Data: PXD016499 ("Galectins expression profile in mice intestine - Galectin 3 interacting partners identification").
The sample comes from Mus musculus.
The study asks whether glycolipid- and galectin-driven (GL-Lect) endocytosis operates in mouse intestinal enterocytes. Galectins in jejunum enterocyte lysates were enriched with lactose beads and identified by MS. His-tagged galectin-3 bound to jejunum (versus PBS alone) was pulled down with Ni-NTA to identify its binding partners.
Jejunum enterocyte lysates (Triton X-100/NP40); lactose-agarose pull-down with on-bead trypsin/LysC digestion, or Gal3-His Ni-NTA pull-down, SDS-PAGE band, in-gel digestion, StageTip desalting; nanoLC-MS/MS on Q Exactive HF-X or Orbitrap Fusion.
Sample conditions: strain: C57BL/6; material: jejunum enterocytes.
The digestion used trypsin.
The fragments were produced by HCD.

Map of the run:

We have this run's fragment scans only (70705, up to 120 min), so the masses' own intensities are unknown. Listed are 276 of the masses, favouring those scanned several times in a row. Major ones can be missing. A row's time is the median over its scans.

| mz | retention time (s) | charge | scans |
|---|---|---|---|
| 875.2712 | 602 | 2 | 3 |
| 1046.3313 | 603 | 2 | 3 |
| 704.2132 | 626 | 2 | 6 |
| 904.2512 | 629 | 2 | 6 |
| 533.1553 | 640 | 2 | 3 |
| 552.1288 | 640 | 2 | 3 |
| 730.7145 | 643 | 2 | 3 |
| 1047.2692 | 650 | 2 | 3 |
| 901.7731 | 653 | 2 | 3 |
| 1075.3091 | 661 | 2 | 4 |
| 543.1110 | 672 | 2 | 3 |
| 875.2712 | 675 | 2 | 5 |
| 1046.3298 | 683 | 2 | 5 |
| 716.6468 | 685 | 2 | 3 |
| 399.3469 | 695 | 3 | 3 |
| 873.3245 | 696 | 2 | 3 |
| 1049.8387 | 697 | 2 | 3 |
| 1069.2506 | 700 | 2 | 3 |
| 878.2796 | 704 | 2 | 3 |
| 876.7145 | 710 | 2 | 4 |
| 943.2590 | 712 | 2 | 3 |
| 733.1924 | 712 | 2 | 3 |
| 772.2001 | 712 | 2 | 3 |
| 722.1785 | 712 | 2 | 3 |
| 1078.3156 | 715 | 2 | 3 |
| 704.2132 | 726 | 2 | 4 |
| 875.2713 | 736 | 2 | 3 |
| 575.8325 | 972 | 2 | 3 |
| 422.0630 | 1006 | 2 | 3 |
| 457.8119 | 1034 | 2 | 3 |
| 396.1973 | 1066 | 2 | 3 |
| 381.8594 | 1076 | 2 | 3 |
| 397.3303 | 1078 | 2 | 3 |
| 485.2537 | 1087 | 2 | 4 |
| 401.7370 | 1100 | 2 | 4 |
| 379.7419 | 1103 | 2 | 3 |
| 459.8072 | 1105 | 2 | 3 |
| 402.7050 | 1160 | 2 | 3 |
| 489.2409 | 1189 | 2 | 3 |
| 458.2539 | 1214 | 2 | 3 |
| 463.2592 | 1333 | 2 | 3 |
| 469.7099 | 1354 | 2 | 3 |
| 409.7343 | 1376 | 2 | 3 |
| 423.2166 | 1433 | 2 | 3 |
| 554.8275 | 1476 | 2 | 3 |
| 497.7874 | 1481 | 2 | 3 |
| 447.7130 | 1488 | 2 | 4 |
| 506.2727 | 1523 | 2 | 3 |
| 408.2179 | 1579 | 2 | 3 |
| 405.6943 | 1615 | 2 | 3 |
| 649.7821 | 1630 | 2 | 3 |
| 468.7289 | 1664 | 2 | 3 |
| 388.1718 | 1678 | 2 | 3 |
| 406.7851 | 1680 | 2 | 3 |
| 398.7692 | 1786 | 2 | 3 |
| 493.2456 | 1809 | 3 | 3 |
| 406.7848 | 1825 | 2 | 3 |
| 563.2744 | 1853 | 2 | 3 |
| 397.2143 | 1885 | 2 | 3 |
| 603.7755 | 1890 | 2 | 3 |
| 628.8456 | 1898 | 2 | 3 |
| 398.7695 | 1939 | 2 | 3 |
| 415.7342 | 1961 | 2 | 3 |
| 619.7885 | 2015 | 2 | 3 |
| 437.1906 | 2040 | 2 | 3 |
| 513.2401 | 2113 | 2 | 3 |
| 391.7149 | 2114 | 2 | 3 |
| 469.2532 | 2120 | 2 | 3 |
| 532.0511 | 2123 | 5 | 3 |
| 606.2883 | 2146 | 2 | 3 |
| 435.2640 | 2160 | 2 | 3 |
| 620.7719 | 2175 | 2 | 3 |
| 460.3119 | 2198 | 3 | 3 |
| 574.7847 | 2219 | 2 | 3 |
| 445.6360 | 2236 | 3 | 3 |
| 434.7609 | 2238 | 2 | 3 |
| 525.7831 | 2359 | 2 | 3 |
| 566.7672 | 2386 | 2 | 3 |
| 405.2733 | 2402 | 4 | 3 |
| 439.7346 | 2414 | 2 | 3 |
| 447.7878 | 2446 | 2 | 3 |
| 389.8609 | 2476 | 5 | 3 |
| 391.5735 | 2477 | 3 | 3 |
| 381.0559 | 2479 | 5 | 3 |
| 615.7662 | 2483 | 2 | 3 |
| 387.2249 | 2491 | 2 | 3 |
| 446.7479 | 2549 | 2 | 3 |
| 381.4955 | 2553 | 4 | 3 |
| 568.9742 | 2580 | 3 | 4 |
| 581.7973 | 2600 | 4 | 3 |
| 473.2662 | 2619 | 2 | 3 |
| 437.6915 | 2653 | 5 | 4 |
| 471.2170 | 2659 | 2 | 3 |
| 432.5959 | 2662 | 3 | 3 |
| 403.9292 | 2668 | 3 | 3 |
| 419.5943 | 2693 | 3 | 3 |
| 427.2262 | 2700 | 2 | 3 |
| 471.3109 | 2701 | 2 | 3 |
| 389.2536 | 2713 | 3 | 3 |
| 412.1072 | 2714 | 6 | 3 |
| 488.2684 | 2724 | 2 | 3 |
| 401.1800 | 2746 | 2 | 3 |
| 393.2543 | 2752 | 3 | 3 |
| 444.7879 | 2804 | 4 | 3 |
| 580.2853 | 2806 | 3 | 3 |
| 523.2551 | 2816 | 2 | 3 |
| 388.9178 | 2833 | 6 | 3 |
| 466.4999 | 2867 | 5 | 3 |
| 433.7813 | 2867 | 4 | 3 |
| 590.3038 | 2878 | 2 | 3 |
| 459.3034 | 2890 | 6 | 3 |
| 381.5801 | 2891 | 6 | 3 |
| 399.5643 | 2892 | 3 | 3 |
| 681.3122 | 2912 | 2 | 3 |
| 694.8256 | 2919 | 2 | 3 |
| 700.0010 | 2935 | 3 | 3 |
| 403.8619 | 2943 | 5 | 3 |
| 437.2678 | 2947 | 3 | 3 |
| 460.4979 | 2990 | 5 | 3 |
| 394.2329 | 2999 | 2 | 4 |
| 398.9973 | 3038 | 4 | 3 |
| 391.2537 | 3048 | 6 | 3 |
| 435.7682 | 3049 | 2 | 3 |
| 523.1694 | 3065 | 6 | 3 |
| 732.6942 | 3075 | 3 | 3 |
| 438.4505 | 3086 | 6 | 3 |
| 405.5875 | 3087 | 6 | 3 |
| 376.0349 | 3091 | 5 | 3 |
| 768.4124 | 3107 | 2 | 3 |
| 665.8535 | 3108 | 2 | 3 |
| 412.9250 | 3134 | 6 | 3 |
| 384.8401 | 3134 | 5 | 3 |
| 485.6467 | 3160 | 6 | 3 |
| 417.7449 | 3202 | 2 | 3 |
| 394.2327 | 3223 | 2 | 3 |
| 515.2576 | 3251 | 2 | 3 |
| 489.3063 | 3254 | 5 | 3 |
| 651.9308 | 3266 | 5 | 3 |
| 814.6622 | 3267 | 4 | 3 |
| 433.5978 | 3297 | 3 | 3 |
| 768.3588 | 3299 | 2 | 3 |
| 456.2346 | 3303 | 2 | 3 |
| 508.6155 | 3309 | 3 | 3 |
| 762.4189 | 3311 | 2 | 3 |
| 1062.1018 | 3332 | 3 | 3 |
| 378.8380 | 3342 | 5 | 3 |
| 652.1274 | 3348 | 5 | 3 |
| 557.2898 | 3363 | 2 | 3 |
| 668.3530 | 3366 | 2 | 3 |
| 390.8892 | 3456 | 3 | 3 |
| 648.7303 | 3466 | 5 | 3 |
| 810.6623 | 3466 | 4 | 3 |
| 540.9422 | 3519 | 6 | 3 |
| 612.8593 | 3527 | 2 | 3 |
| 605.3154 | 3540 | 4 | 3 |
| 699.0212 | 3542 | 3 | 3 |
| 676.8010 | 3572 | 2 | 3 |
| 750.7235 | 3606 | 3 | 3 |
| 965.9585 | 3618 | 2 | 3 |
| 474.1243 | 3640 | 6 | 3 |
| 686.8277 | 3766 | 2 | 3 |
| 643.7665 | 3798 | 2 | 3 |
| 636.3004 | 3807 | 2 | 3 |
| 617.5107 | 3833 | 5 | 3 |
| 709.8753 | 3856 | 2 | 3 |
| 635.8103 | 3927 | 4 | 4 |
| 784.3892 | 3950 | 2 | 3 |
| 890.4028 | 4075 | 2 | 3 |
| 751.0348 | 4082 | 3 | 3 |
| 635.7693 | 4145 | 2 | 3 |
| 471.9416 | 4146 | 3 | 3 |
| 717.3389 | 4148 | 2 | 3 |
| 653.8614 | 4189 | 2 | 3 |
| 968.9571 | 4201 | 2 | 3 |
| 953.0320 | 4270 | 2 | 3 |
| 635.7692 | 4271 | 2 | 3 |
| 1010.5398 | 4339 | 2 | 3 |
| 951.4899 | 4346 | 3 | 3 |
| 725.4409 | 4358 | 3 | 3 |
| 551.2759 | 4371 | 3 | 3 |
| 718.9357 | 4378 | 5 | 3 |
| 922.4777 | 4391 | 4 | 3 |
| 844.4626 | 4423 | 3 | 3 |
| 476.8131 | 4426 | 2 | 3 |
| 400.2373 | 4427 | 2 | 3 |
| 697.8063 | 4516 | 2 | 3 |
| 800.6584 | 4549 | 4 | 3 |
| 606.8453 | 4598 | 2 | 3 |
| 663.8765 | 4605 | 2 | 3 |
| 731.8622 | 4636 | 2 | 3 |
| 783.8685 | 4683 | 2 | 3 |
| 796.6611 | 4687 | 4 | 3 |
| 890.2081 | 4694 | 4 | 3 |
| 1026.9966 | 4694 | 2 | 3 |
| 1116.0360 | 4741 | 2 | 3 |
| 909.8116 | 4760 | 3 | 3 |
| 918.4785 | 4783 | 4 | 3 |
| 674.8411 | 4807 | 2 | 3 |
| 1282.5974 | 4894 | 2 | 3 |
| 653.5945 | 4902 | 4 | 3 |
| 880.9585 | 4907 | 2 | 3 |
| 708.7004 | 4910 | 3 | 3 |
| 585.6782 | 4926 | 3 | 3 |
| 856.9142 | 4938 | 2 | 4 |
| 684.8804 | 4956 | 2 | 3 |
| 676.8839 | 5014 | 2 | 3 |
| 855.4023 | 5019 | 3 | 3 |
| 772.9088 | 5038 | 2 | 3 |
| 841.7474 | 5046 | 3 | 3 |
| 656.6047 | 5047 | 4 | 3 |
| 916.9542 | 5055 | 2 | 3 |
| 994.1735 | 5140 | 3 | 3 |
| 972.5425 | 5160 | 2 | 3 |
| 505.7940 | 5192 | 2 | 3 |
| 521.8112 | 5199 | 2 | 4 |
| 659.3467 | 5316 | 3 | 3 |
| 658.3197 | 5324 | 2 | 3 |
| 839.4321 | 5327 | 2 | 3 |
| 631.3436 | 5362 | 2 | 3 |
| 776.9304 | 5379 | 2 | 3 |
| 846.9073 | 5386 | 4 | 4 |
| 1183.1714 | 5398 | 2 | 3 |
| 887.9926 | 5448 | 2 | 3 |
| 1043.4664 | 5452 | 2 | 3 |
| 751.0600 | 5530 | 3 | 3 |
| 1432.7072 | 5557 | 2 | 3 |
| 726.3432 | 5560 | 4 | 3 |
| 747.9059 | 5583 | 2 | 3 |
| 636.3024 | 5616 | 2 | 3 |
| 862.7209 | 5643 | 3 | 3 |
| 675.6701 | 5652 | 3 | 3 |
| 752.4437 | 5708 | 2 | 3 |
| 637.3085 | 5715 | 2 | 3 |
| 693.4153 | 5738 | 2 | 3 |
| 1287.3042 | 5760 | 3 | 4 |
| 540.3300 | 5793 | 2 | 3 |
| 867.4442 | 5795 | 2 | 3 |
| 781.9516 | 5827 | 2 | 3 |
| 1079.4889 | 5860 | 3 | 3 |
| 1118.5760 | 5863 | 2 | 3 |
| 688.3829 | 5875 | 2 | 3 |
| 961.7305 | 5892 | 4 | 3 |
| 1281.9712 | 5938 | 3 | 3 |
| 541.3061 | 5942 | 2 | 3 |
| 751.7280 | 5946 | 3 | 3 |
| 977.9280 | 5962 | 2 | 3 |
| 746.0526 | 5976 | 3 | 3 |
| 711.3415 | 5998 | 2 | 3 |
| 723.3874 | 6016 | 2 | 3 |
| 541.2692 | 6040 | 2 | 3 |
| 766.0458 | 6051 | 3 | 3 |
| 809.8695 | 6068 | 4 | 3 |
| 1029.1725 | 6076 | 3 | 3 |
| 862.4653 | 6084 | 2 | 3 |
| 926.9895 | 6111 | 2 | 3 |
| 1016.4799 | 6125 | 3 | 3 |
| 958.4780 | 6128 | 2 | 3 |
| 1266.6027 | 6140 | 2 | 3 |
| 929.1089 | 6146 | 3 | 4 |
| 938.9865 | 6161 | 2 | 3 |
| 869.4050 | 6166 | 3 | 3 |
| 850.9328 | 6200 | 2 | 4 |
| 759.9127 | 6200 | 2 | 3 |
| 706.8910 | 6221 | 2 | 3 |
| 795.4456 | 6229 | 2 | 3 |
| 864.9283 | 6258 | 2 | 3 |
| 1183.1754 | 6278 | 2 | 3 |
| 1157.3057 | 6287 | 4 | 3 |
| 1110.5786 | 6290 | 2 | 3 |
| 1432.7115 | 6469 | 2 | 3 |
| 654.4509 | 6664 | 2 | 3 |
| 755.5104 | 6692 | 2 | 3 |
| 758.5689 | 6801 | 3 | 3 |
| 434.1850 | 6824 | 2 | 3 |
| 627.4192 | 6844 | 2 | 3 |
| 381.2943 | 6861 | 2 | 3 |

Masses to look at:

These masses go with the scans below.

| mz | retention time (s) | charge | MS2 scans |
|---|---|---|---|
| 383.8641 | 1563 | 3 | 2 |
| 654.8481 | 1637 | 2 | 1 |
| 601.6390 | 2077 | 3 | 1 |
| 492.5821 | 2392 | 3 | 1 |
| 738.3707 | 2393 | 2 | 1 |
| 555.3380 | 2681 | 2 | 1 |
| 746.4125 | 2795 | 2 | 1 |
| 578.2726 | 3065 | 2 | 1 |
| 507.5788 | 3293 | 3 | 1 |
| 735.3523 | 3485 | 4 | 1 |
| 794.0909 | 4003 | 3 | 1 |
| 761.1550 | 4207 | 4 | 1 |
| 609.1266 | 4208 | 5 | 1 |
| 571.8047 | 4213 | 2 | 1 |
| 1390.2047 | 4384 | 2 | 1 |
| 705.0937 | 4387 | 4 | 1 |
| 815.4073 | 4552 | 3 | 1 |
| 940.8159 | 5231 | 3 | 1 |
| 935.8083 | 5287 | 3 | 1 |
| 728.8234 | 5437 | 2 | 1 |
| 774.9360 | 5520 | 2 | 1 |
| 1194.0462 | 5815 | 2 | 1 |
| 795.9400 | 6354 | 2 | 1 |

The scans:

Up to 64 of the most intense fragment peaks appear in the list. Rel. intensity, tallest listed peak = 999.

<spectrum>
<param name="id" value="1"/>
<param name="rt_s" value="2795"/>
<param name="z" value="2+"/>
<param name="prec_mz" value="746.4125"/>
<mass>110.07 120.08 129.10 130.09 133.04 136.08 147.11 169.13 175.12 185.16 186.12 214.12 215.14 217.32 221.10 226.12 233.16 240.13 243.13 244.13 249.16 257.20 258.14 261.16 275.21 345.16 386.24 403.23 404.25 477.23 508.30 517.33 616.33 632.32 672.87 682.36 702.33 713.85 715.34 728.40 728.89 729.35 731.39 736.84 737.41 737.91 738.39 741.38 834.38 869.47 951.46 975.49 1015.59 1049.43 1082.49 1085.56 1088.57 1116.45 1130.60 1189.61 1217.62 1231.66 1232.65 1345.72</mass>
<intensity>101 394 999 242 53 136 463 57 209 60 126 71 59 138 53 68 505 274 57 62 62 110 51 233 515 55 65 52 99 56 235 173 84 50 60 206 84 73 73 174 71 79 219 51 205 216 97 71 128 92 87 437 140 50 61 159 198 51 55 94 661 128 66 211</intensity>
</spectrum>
Best candidate: FLTDLRNDIEKK
Confidence: 0.99
Next best: none in contention
Assigned peaks:
120.08 F immonium
129.10 y1-H2O
130.09 y1-NH3
147.11 y1
215.14 internal LT
233.16 a2
240.13 internal EK-H2O
243.13 internal IE
257.20 y2-H2O
258.14 internal EK
261.16 b2
275.21 y2
386.24 y3-H2O
404.25 y3
477.23 b4
508.30 y8^2+
517.33 y4
616.33 y10^2+
672.87 y11^2+
728.40 b6-H2O
737.41 parent-H2O^2+
737.91 parent-NH3^2+
975.49 b8
1015.59 y8
1088.57 b9
1130.60 y9
1217.62 b10
1231.66 y10
1345.72 b11

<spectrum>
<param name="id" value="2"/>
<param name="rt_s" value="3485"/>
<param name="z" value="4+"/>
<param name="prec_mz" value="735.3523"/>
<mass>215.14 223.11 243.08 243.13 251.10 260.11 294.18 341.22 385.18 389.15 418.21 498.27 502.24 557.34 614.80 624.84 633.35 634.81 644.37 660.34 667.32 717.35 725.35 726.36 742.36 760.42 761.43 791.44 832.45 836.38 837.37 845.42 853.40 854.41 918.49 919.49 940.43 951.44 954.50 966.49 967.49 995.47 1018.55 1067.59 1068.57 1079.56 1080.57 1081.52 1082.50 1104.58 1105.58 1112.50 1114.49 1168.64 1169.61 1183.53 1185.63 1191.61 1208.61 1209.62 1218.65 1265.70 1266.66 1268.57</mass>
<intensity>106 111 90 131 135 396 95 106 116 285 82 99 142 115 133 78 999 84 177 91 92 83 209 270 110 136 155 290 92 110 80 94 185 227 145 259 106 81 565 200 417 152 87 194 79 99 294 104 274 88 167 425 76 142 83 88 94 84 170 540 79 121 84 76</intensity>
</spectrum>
Best candidate: LSLEGDHSTPPSAYGSVKPYTNFDAER
Confidence: 0.60
Next best: none in contention
Assigned peaks:
742.36 y13^2+
940.43 b9
951.44 y17^2+
1112.50 y9
Probable co-eluting peptide: GFPTIYFSPANKK, 2+, precursor 735.39. Ions: y5 557.34, y6 644.37, y7 791.44, y8 954.50, y9 1067.59, y10 1168.64

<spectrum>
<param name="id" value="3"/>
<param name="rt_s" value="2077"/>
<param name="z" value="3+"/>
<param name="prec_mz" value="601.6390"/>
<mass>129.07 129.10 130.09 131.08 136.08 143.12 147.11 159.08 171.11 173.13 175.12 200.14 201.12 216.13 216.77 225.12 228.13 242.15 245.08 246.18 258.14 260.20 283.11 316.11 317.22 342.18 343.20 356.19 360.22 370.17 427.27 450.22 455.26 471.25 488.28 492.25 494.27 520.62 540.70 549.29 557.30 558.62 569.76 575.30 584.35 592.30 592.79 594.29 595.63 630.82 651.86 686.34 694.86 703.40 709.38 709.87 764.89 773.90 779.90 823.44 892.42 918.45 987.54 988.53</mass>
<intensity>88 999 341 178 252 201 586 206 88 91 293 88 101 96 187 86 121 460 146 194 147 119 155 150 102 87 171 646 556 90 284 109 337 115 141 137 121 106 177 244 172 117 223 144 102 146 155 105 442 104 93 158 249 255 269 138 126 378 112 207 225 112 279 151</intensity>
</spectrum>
Best candidate: EDAVKEEEAVKEEAVK
Confidence: 0.99
Next best: none in contention
Assigned peaks:
129.10 y1-H2O
130.09 y1-NH3
147.11 y1
245.08 b2
246.18 y2
316.11 b3
317.22 y3
343.20 y6-H2O^2+
557.30 y5-H2O
558.62 y15^3+
575.30 y5
595.63 parent-H2O^3+
630.82 y11^2+
694.86 y12^2+
703.40 y6

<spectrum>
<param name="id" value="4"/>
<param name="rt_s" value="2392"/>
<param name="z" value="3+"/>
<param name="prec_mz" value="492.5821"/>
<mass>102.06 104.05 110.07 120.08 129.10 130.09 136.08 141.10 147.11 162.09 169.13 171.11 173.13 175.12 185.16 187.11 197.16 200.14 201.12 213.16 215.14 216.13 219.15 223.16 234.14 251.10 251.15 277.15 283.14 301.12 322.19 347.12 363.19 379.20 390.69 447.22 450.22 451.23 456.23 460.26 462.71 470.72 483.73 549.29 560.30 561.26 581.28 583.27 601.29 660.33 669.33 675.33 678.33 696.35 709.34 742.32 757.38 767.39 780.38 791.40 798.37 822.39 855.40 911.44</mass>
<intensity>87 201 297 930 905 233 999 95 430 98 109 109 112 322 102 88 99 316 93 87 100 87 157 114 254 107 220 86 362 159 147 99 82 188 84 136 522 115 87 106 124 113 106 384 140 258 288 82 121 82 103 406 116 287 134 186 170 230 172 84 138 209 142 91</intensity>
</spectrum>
Best candidate: LHAQMQAFVSESK
Confidence: 0.99
Next best: none in contention
Assigned peaks:
102.06 E immonium
104.05 M immonium
110.07 H immonium
120.08 F immonium
129.10 y1-H2O
130.09 y1-NH3
147.11 y1
216.13 y2-H2O
223.16 a2
234.14 y2
251.15 b2
322.19 b3
363.19 y3
390.69 b7^2+
450.22 y4
549.29 y5
581.28 b5
696.35 y6
709.34 b6
767.39 y7
780.38 b7

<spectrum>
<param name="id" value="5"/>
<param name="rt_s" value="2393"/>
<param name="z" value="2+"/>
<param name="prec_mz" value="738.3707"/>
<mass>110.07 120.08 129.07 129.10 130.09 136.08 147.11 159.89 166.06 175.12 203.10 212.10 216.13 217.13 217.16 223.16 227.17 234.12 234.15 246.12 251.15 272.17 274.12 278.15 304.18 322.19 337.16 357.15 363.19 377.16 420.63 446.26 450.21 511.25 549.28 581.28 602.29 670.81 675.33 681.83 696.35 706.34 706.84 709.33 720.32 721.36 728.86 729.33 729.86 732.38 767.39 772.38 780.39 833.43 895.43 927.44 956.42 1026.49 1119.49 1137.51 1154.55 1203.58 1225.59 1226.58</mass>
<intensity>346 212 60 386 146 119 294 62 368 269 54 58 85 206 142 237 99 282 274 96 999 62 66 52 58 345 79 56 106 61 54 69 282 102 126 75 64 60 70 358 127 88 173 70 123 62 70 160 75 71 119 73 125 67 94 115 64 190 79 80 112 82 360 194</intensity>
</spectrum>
Same neutral mass as scan 4, at another charge and at about the same time. Shared peaks include that scan's b7, y1, y2, y3, y4, y5, y6 and y7.
Best candidate: LHAQMQAFVSESK
Confidence: 0.99
Next best: none in contention
Assigned peaks:
110.07 H immonium
120.08 F immonium
129.10 y1-H2O
130.09 y1-NH3
147.11 y1
216.13 y2-H2O
223.16 a2
234.15 y2
251.15 b2
304.18 b3-H2O
322.19 b3
337.16 internal HAQ
363.19 y3
450.21 y4
549.28 y5
581.28 b5
681.83 y12^2+
696.35 y6
729.86 parent-NH3^2+
767.39 y7
780.39 b7
927.44 b8
1026.49 y9
1137.51 y10-NH3
1154.55 y10
1225.59 y11

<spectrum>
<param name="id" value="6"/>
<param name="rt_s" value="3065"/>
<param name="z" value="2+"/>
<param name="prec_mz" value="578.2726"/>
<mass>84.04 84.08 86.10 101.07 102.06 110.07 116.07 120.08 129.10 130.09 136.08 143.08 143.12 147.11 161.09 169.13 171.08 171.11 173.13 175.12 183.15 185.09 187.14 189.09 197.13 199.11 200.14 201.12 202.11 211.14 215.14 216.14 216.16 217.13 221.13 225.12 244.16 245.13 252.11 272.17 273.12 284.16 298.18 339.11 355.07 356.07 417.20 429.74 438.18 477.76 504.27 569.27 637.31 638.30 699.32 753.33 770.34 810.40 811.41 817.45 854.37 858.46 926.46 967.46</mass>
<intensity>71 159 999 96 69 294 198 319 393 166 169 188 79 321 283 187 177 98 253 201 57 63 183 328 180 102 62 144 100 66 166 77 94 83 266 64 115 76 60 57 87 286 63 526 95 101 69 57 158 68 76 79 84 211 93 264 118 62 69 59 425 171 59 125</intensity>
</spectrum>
Best candidate: (ac)-SSQHRDMPR
Confidence: 0.40
Next best: none in contention
Assigned peaks:
84.04 Q-NH3 immonium
101.07 Q immonium
102.06 a1
110.07 H immonium
175.12 y1
189.09 a2
272.17 y2
569.27 parent-H2O^2+
638.30 b5
753.33 b6

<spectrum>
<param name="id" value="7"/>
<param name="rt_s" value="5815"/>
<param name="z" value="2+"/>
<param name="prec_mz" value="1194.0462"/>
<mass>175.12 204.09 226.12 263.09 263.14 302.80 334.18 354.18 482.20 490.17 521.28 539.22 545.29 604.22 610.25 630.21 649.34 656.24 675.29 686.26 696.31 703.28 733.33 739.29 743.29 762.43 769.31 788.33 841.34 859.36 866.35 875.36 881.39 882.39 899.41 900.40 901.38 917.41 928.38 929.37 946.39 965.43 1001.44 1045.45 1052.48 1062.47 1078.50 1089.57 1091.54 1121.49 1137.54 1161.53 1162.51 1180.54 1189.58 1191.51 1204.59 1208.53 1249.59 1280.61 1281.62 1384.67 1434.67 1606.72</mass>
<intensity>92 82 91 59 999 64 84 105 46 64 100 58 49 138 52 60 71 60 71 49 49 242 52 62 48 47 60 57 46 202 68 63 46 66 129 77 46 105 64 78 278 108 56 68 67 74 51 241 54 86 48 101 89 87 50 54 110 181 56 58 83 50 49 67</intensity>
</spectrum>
Best candidate: LVEEYM(ox)GDTEDPETLQAQFR
Confidence: 0.90
Next best: none in contention
Assigned peaks:
175.12 y1
521.28 y4
649.34 y5
762.43 y6
1089.57 y9
1204.59 y10
1434.67 y12
1606.72 y14

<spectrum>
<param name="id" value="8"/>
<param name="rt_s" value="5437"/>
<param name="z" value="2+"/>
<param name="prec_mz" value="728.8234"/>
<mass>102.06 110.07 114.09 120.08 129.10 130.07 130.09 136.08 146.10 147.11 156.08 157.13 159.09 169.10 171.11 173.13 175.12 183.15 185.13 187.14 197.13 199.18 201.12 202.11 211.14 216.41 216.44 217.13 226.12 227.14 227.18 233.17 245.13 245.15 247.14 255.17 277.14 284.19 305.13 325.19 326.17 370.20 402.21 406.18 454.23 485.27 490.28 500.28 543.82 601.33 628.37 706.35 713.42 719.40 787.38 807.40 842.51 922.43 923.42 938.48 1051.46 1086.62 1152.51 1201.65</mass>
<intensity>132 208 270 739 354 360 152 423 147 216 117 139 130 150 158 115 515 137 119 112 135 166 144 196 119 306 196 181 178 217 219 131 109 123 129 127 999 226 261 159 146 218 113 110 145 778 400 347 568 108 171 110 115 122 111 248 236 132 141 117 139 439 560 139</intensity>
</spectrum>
Best candidate: (+26)-FMTEDTTDAPFR
Confidence: 0.85
Next best: none in contention
Assigned peaks:
102.06 E immonium
120.08 F immonium
146.10 a1
175.12 y1
277.14 a2
305.13 b2
402.21 y3-NH3
406.18 b3
490.28 y4
706.35 y6
807.40 y7
922.43 y8
1051.46 y9
1152.51 y10

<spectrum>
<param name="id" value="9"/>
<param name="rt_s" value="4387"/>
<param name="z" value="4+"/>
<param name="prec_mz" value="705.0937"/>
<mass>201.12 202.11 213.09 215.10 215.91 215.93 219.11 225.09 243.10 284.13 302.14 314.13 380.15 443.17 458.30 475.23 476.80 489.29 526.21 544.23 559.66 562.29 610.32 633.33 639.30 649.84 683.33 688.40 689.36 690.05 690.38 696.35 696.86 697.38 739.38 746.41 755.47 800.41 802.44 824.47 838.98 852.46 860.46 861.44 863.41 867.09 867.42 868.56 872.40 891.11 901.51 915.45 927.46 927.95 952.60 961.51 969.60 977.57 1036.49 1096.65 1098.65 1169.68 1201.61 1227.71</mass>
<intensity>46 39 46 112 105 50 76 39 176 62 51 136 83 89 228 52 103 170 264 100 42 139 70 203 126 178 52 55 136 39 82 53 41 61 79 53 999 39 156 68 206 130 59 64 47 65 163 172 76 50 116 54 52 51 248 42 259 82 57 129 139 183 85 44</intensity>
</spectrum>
Best candidate: unassigned

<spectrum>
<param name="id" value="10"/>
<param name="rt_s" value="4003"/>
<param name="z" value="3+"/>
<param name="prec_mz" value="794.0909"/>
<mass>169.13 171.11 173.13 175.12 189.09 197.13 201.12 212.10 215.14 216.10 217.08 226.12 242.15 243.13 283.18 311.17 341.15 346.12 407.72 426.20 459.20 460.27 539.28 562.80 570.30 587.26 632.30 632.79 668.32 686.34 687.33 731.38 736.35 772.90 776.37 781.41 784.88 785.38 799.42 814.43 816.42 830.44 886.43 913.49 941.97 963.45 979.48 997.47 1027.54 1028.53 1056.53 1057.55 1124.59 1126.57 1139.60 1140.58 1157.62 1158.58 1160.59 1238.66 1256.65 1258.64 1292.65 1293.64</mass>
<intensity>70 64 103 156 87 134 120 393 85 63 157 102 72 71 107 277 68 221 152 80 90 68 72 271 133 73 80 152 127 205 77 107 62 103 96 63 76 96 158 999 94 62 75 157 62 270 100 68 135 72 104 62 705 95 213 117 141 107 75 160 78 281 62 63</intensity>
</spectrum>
Best candidate: SEEIQVIKETVPNVPQEALEK
Confidence: 0.99
Next best: none in contention
Assigned peaks:
169.13 internal VP-CO
173.13 internal TV-CO
189.09 a2
197.13 internal VP
201.12 internal TV
212.10 internal PN
215.14 internal EI-CO
217.08 b2
226.12 internal PQ
242.15 internal IQ
243.13 internal EI
311.17 internal VPN
346.12 b3
407.72 y7^2+
426.20 internal PQEA
459.20 b4
460.27 y4
539.28 internal PQEAL
562.80 y10^2+
570.30 b10-H2O^2+
587.26 b5
668.32 b6-H2O
686.34 b6
781.41 b7-H2O
799.42 b7
814.43 y7
913.49 y8
1027.54 y9
1124.59 y10
1139.60 b10-H2O
1140.58 b10-NH3
1157.62 b10
1238.66 b11-H2O

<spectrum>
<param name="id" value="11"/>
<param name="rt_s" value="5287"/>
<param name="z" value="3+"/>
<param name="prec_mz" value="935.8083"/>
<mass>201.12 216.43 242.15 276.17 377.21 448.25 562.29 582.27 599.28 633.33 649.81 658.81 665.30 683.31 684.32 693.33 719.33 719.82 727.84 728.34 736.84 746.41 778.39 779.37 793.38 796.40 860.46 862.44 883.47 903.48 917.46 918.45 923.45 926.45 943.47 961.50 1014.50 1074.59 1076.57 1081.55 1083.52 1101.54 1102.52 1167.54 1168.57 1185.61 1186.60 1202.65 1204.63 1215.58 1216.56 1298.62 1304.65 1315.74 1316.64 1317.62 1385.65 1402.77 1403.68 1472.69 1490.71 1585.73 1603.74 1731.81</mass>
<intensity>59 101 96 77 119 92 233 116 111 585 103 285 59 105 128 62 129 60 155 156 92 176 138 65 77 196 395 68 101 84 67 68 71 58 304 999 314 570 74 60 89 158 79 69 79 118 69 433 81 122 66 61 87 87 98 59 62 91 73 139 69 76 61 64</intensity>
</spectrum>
Best candidate: (+26)-FAAEHTIFASNTSSLQITNIANATTR
Confidence: 0.65
Next best: none in contention
Assigned peaks:
201.12 internal SL
242.15 internal LQ
276.17 y2
377.21 y3
448.25 y4
562.29 y5
582.27 b5
599.28 b11-H2O^2+
633.33 y6
649.81 b12-H2O^2+
658.81 b12^2+
665.30 b6-H2O
683.31 b6
693.33 b13-H2O^2+
736.84 b14-H2O^2+
746.41 y7
778.39 b7-H2O
793.38 b15-H2O^2+
796.40 b7
860.46 y8
943.47 b8
961.50 y9
1014.50 b9
1074.59 y10
1083.52 b10-H2O
1101.54 b10
1185.61 y11-NH3
1202.65 y11
1215.58 b11
1298.62 b12-H2O
1315.74 y12
1316.64 b12
1385.65 b13-H2O
1402.77 y13
1403.68 b13
1472.69 b14-H2O
1490.71 b14
1585.73 b15-H2O
1731.81 b16

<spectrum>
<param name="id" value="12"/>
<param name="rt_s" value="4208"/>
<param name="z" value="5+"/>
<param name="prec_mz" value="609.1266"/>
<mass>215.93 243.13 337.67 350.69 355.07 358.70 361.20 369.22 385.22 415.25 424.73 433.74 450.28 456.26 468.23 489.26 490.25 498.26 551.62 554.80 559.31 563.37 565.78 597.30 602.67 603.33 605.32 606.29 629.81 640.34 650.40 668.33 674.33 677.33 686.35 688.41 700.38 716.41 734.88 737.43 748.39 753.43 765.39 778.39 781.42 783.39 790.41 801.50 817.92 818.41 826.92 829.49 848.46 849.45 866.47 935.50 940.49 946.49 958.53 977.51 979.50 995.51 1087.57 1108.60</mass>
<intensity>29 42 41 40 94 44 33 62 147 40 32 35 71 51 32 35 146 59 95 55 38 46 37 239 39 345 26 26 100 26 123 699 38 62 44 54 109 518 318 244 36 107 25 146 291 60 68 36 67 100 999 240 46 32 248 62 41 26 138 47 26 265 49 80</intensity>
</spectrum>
Best candidate: GYKHPVLLLHPLGGWTKDDDVPLEWR
Confidence: 0.60
Next best: none in contention
Assigned peaks:
350.69 y5^2+
361.20 y2
468.23 b4-H2O
603.33 y4
674.33 y17^3+
700.38 y5
748.39 b20^3+
781.42 b21^3+
Probable co-eluting peptide: RGELFLLEESSIFRK, 3+, precursor 608.67. Ions: y3 450.28, b4 456.26, y4 563.37, y5 650.40, b6 716.41, y6 737.43, b7 829.49, y7 866.47, b8 958.53, y8 995.51, b9 1087.57, y9 1108.60

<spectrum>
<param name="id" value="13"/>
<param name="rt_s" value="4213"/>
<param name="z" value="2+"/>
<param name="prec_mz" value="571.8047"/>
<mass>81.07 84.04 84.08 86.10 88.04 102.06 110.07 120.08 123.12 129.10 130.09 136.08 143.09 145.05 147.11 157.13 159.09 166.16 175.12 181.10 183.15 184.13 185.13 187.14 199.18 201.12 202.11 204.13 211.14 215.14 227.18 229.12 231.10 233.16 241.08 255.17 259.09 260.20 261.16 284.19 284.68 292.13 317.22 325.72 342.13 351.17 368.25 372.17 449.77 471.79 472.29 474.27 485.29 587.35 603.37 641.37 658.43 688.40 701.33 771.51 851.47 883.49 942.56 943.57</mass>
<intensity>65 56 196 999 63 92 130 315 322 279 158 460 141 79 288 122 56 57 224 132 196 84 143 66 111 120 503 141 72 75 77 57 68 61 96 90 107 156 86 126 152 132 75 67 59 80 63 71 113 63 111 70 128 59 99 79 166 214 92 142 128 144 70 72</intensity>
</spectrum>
Best candidate: (ac)-SDPITLNVGGK
Confidence: 0.99
Next best: none in contention
Assigned peaks:
84.08 K-NH3 immonium
86.10 L/I immonium
88.04 D immonium
102.06 a1
129.10 y1-H2O
130.09 y1-NH3
147.11 y1
204.13 y2
261.16 y3
342.13 b3
449.77 y9^2+
474.27 y5
587.35 y6
688.40 y7

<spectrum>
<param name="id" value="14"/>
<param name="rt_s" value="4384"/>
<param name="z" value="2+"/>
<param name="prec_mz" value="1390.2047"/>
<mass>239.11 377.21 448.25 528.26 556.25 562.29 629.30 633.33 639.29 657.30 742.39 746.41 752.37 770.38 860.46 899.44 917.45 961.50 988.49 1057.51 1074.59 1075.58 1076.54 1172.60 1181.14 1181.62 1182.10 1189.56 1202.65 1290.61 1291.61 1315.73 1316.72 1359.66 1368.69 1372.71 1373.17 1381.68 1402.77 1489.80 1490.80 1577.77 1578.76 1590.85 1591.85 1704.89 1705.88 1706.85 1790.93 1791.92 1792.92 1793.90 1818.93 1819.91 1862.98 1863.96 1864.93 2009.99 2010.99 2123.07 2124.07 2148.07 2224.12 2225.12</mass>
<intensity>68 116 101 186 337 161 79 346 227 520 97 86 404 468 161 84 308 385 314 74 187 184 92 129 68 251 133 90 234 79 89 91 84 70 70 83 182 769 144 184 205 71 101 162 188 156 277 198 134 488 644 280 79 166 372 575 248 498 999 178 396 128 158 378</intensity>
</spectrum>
Best candidate: FAAEHTIFASNTSSLQITNIANATTR
Confidence: 0.99
Next best: none in contention
Assigned peaks:
239.11 internal HT
377.21 y3
448.25 y4
528.26 a5
556.25 b5
562.29 y5
629.30 a6
633.33 y6
639.29 b6-H2O
657.30 b6
742.39 a7
746.41 y7
752.37 b7-H2O
770.38 b7
860.46 y8
899.44 b8-H2O
917.45 b8
961.50 y9
988.49 b9
1057.51 b10-H2O
1074.59 y10
1172.60 y22-NH3^2+
1189.56 b11
1202.65 y11
1290.61 b12
1291.61 b12 iso1
1315.73 y12
1381.68 parent-NH3^2+
1402.77 y13
1489.80 y14
1490.80 y14 iso1
1577.77 b15
1578.76 b15 iso1
1590.85 y15
1591.85 y15 iso1
1704.89 y16
1791.92 y17
1792.92 y17 iso1

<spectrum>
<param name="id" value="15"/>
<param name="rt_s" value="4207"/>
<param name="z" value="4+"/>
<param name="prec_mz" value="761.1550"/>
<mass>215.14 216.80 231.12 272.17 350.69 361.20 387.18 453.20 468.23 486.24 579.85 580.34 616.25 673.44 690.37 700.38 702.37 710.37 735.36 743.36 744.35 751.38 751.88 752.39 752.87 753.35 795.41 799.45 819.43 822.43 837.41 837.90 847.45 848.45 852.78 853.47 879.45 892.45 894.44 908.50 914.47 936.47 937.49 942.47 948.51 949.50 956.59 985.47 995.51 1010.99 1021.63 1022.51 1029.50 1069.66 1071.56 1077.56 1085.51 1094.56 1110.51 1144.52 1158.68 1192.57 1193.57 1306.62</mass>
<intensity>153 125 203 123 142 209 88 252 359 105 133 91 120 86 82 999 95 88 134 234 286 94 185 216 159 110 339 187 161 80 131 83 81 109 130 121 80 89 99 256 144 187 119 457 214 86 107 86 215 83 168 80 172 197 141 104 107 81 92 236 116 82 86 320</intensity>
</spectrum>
Best candidate: GYKHPVLLLHPLGGWTKDDDVPLEWR
Confidence: 0.90
Next best: none in contention
Assigned peaks:
350.69 y5^2+
361.20 y2
468.23 b4-H2O
486.24 b4
579.85 b10^2+
673.44 internal PVLLLH
700.38 y5
799.45 y6
837.41 y14^2+
852.78 y22^3+
914.47 y7
942.47 y16^2+
995.51 y25^3+
1010.99 y17^2+
1021.63 b9
1029.50 y8
1144.52 y9
1158.68 b10

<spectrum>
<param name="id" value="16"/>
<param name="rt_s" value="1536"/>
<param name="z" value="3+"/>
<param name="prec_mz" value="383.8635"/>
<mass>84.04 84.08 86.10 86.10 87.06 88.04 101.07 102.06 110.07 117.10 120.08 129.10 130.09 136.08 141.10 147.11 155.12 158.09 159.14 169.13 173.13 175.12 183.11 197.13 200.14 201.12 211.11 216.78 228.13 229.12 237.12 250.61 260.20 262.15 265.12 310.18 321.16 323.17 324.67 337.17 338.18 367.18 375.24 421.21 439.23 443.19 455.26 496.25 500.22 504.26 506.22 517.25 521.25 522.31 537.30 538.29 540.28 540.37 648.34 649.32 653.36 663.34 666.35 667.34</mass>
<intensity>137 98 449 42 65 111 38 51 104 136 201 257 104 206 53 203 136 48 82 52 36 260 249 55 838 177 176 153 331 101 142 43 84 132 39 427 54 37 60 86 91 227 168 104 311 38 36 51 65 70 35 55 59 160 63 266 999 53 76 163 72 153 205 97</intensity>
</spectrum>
Best candidate: GRDNGQFLSR
Confidence: 0.99
Next best: none in contention
Assigned peaks:
84.04 Q-NH3 immonium
86.10 L/I immonium
87.06 N immonium
88.04 D immonium
101.07 Q immonium
120.08 F immonium
158.09 y1-NH3
175.12 y1
250.61 b5^2+
262.15 y2
375.24 y3
443.19 b4
500.22 b5

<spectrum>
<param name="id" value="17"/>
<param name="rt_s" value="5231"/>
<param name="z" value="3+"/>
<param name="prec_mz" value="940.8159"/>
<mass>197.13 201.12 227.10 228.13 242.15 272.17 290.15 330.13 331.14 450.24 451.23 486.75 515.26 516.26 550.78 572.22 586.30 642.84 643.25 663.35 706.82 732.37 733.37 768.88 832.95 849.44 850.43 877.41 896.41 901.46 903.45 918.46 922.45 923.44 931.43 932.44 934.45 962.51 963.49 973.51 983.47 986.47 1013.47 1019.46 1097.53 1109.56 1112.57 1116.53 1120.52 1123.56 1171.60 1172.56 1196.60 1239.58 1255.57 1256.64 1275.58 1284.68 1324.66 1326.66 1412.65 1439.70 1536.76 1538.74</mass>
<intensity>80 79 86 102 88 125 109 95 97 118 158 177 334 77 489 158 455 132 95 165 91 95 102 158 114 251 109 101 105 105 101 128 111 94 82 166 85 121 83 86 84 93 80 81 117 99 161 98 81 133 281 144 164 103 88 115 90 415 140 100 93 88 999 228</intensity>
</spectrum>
Best candidate: RPGPGGGPGPAAGAALPDQSFLWNVFQR
Confidence: 0.99
Next best: none in contention
Assigned peaks:
290.15 b7^2+
450.24 y3
451.23 b11^2+
486.75 b12^2+
515.26 b13^2+
550.78 b14^2+
586.30 b15^2+
642.84 b16^2+
663.35 y5
733.37 b9
768.88 y12^2+
849.44 y6
901.46 b11
962.51 y7
1109.56 y8
1112.57 y21-H2O^2+
1171.60 b15
1196.60 y9
1284.68 b16
1324.66 y10
1439.70 y11
1536.76 y12

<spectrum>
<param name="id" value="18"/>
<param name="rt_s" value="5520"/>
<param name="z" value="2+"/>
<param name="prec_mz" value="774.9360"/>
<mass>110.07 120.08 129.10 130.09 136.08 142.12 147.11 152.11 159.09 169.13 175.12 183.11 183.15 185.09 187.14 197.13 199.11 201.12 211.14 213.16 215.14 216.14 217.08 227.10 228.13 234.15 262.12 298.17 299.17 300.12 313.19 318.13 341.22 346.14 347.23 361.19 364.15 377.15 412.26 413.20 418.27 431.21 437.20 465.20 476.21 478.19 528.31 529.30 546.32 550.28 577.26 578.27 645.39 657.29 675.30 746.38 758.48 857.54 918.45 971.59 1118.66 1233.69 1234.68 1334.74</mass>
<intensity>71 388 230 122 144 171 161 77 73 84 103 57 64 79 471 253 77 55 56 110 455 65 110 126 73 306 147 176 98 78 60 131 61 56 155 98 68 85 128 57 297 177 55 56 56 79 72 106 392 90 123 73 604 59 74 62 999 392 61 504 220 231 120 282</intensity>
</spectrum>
Best candidate: LTTDFNVIVQALSK
Confidence: 0.99
Next best: none in contention
Assigned peaks:
120.08 F immonium
129.10 y1-H2O
130.09 y1-NH3
147.11 y1
183.11 internal LS-H2O
187.14 a2
197.13 b2-H2O
201.12 internal LS
213.16 internal VI
215.14 b2
216.14 y2-H2O
217.08 internal TD
228.13 internal VQ
234.15 y2
262.12 internal FN
298.17 b3-H2O
299.17 internal VQA
300.12 internal TTD-H2O
313.19 internal QAL
318.13 internal TTD
341.22 internal IVQ
346.14 internal TDF-H2O
347.23 y3
361.19 internal FNV
364.15 internal TDF
377.15 internal DFN
412.26 internal IVQA
413.20 b4-H2O
418.27 y4
431.21 b4
465.20 internal TTDF
476.21 internal DFNV
478.19 internal TDFN
528.31 y5-H2O
529.30 y5-NH3
546.32 y5
645.39 y6
675.30 b6-NH3
758.48 y7
857.54 y8
971.59 y9
1118.66 y10
1233.69 y11
1334.74 y12

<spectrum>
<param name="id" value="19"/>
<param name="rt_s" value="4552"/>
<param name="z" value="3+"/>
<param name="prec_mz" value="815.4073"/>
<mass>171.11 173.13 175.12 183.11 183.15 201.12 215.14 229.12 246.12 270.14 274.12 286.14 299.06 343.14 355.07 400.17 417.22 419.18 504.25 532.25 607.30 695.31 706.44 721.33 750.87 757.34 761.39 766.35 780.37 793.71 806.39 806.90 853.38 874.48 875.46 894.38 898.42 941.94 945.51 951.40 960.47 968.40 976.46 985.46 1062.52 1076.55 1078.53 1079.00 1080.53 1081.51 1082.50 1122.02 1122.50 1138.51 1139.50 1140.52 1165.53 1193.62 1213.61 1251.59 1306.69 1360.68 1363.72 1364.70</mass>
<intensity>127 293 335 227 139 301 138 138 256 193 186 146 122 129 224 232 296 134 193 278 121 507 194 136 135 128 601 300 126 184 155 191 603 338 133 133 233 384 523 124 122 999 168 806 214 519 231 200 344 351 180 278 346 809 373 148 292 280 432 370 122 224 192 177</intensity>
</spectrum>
Best candidate: KYPYVEVNSILGIDSAYDQNR
Confidence: 0.99
Next best: none in contention
Assigned peaks:
175.12 y1
286.14 internal GID
417.22 y3
532.25 y4
695.31 y5
766.35 y6
853.38 y7
875.46 b16^2+
951.40 y8-NH3
968.40 y8
1062.52 b9-H2O
1078.53 b19^2+
1080.53 b9
1081.51 y9
1138.51 y10
1193.62 b10
1251.59 y11
1306.69 b11
1363.72 b12
1364.70 y12
Probable co-eluting peptide: ISSWSSGNTYFHMALGSLGQGSR, 3+, precursor 815.05. Ions: b2 201.12, y5 504.25, y8 761.39, y9 874.48, y10 945.51, y11 1076.55, y12 1213.61, y13 1360.68

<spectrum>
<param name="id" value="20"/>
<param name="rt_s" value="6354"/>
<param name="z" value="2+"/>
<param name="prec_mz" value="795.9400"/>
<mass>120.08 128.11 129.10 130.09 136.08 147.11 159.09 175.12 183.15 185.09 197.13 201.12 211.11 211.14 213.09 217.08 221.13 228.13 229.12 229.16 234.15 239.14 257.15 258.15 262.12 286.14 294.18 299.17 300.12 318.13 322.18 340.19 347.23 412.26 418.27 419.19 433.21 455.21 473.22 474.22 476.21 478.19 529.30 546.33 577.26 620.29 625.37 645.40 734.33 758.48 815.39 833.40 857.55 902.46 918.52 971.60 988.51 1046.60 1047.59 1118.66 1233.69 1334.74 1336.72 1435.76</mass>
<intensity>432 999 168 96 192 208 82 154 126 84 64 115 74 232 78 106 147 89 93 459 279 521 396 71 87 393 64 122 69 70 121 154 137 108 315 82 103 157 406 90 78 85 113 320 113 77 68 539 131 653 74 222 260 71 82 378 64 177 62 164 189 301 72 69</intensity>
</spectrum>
Compared with scan 18, the neutral mass is about 42.01 Da heavier. Recurring here: that scan's y5, y6, y7, y8, y9, y10, y11 and y12. Moved by the same mass: that scan's b2 to 257.15, b4 to 473.22.
Best candidate: (ac)-LTTDFNVIVQALSK
Confidence: 0.90
Next best: none in contention
Assigned peaks:
120.08 F immonium
128.11 a1
129.10 y1-H2O
130.09 y1-NH3
147.11 y1
201.12 internal LS
217.08 internal TD
228.13 internal VQ
229.16 a2
234.15 y2
239.14 b2-H2O
257.15 b2
262.12 internal FN
299.17 internal VQA
300.12 internal TTD-H2O
318.13 internal TTD
340.19 b3-H2O
347.23 y3
412.26 internal IVQA
418.27 y4
455.21 b4-H2O
473.22 b4
476.21 internal DFNV
478.19 internal TDFN
529.30 y5-NH3
546.33 y5
620.29 b5
645.40 y6
734.33 b6
758.48 y7
815.39 b7-H2O
833.40 b7
857.55 y8
971.60 y9
1118.66 y10
1233.69 y11
1334.74 y12
1435.76 y13

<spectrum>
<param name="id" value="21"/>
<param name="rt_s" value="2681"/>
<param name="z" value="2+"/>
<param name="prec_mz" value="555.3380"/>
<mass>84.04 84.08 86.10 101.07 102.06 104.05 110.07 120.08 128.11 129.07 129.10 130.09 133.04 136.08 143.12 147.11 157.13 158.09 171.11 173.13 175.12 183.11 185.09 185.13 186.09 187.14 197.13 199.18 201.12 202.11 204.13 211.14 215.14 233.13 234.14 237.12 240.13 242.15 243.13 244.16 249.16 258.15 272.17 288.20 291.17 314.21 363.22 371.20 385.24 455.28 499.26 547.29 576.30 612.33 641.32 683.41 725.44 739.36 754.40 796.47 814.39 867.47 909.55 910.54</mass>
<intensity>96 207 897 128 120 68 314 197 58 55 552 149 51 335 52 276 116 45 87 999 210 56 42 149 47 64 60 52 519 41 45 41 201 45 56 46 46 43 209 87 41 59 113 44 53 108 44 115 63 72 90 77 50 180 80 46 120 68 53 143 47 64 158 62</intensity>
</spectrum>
Best candidate: TVLALIQHSK
Confidence: 0.99
Next best: none in contention
Assigned peaks:
84.04 Q-NH3 immonium
84.08 K-NH3 immonium
86.10 L/I immonium
101.07 Q immonium
110.07 H immonium
129.10 y1-H2O
130.09 y1-NH3
147.11 y1
157.13 internal LA-CO
173.13 a2
183.11 b2-H2O
185.13 internal LA
201.12 b2
234.14 y2
242.15 internal IQ
314.21 b3
363.22 y6^2+
371.20 y3
385.24 b4
455.28 y8^2+
499.26 y4
725.44 y6
796.47 y7
909.55 y8

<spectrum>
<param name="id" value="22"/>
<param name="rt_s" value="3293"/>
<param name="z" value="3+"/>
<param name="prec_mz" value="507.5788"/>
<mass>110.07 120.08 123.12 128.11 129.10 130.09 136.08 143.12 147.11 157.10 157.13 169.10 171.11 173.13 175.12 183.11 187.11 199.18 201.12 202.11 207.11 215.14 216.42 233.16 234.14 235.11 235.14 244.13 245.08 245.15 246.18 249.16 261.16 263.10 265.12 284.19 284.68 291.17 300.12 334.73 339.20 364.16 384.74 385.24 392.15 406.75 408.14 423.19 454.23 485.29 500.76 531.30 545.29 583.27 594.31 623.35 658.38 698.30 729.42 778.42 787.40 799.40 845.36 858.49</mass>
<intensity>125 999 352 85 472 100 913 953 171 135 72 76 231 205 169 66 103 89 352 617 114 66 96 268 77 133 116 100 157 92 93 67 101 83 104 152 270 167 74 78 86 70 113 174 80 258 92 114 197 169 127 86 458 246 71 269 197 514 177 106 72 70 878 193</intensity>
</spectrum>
Best candidate: YEDIPAAQFMAHK
Confidence: 0.90
Next best: none in contention
Assigned peaks:
110.07 H immonium
120.08 F immonium
129.10 y1-H2O
130.09 y1-NH3
136.08 Y immonium
147.11 y1
265.12 a2
408.14 b3
500.76 y9^2+
Probable co-eluting peptide: GLFDEYGSK, 2+, precursor 508.24. Ions: b2 171.11, y2 234.14, y3 291.17, y4 454.23, y5 583.27, y6 698.30, y7 845.36

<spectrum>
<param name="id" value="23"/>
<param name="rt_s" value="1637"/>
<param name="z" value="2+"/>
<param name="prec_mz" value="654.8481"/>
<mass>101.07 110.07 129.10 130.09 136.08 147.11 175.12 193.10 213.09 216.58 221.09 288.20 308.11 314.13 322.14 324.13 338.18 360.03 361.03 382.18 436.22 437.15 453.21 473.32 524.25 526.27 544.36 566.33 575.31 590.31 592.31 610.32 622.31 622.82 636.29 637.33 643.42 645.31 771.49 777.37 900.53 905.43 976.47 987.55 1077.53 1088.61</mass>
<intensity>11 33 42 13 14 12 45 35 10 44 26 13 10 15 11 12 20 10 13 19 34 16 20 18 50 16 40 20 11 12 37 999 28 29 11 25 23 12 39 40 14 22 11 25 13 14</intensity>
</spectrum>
Best candidate: GYTSEQVAAVKR
Confidence: 0.99
Next best: none in contention
Assigned peaks:
101.07 Q immonium
136.08 Y immonium
175.12 y1
193.10 a2
221.09 b2
322.14 b3
473.32 y4
544.36 y5
643.42 y6
771.49 y7
900.53 y8
987.55 y9
1088.61 y10

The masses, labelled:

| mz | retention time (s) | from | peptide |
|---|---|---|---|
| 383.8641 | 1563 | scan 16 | GRDNGQFLSR |
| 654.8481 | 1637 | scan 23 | GYTSEQVAAVKR |
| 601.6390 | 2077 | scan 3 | EDAVKEEEAVKEEAVK |
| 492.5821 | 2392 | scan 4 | LHAQMQAFVSESK |
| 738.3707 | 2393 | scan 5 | LHAQMQAFVSESK |
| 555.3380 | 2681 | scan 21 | TVLALIQHSK |
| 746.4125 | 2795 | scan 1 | FLTDLRNDIEKK |
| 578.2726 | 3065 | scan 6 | (ac)-SSQHRDMPR (only a guess) |
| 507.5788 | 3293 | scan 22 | YEDIPAAQFMAHK |
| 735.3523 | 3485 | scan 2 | LSLEGDHSTPPSAYGSVKPYTNFDAER (uncertain) |
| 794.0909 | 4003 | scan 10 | SEEIQVIKETVPNVPQEALEK |
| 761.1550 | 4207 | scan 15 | GYKHPVLLLHPLGGWTKDDDVPLEWR |
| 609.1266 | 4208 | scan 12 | GYKHPVLLLHPLGGWTKDDDVPLEWR (uncertain) |
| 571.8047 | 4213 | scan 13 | (ac)-SDPITLNVGGK |
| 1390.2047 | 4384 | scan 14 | FAAEHTIFASNTSSLQITNIANATTR |
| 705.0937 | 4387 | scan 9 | unknown |
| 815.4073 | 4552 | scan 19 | KYPYVEVNSILGIDSAYDQNR |
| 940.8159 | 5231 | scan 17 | RPGPGGGPGPAAGAALPDQSFLWNVFQR |
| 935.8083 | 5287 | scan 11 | (+26)-FAAEHTIFASNTSSLQITNIANATTR (uncertain) |
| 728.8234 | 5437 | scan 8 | (+26)-FMTEDTTDAPFR |
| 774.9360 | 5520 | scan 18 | LTTDFNVIVQALSK |
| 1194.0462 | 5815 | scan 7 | LVEEYM(ox)GDTEDPETLQAQFR |
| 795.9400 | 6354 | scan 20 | (ac)-LTTDFNVIVQALSK |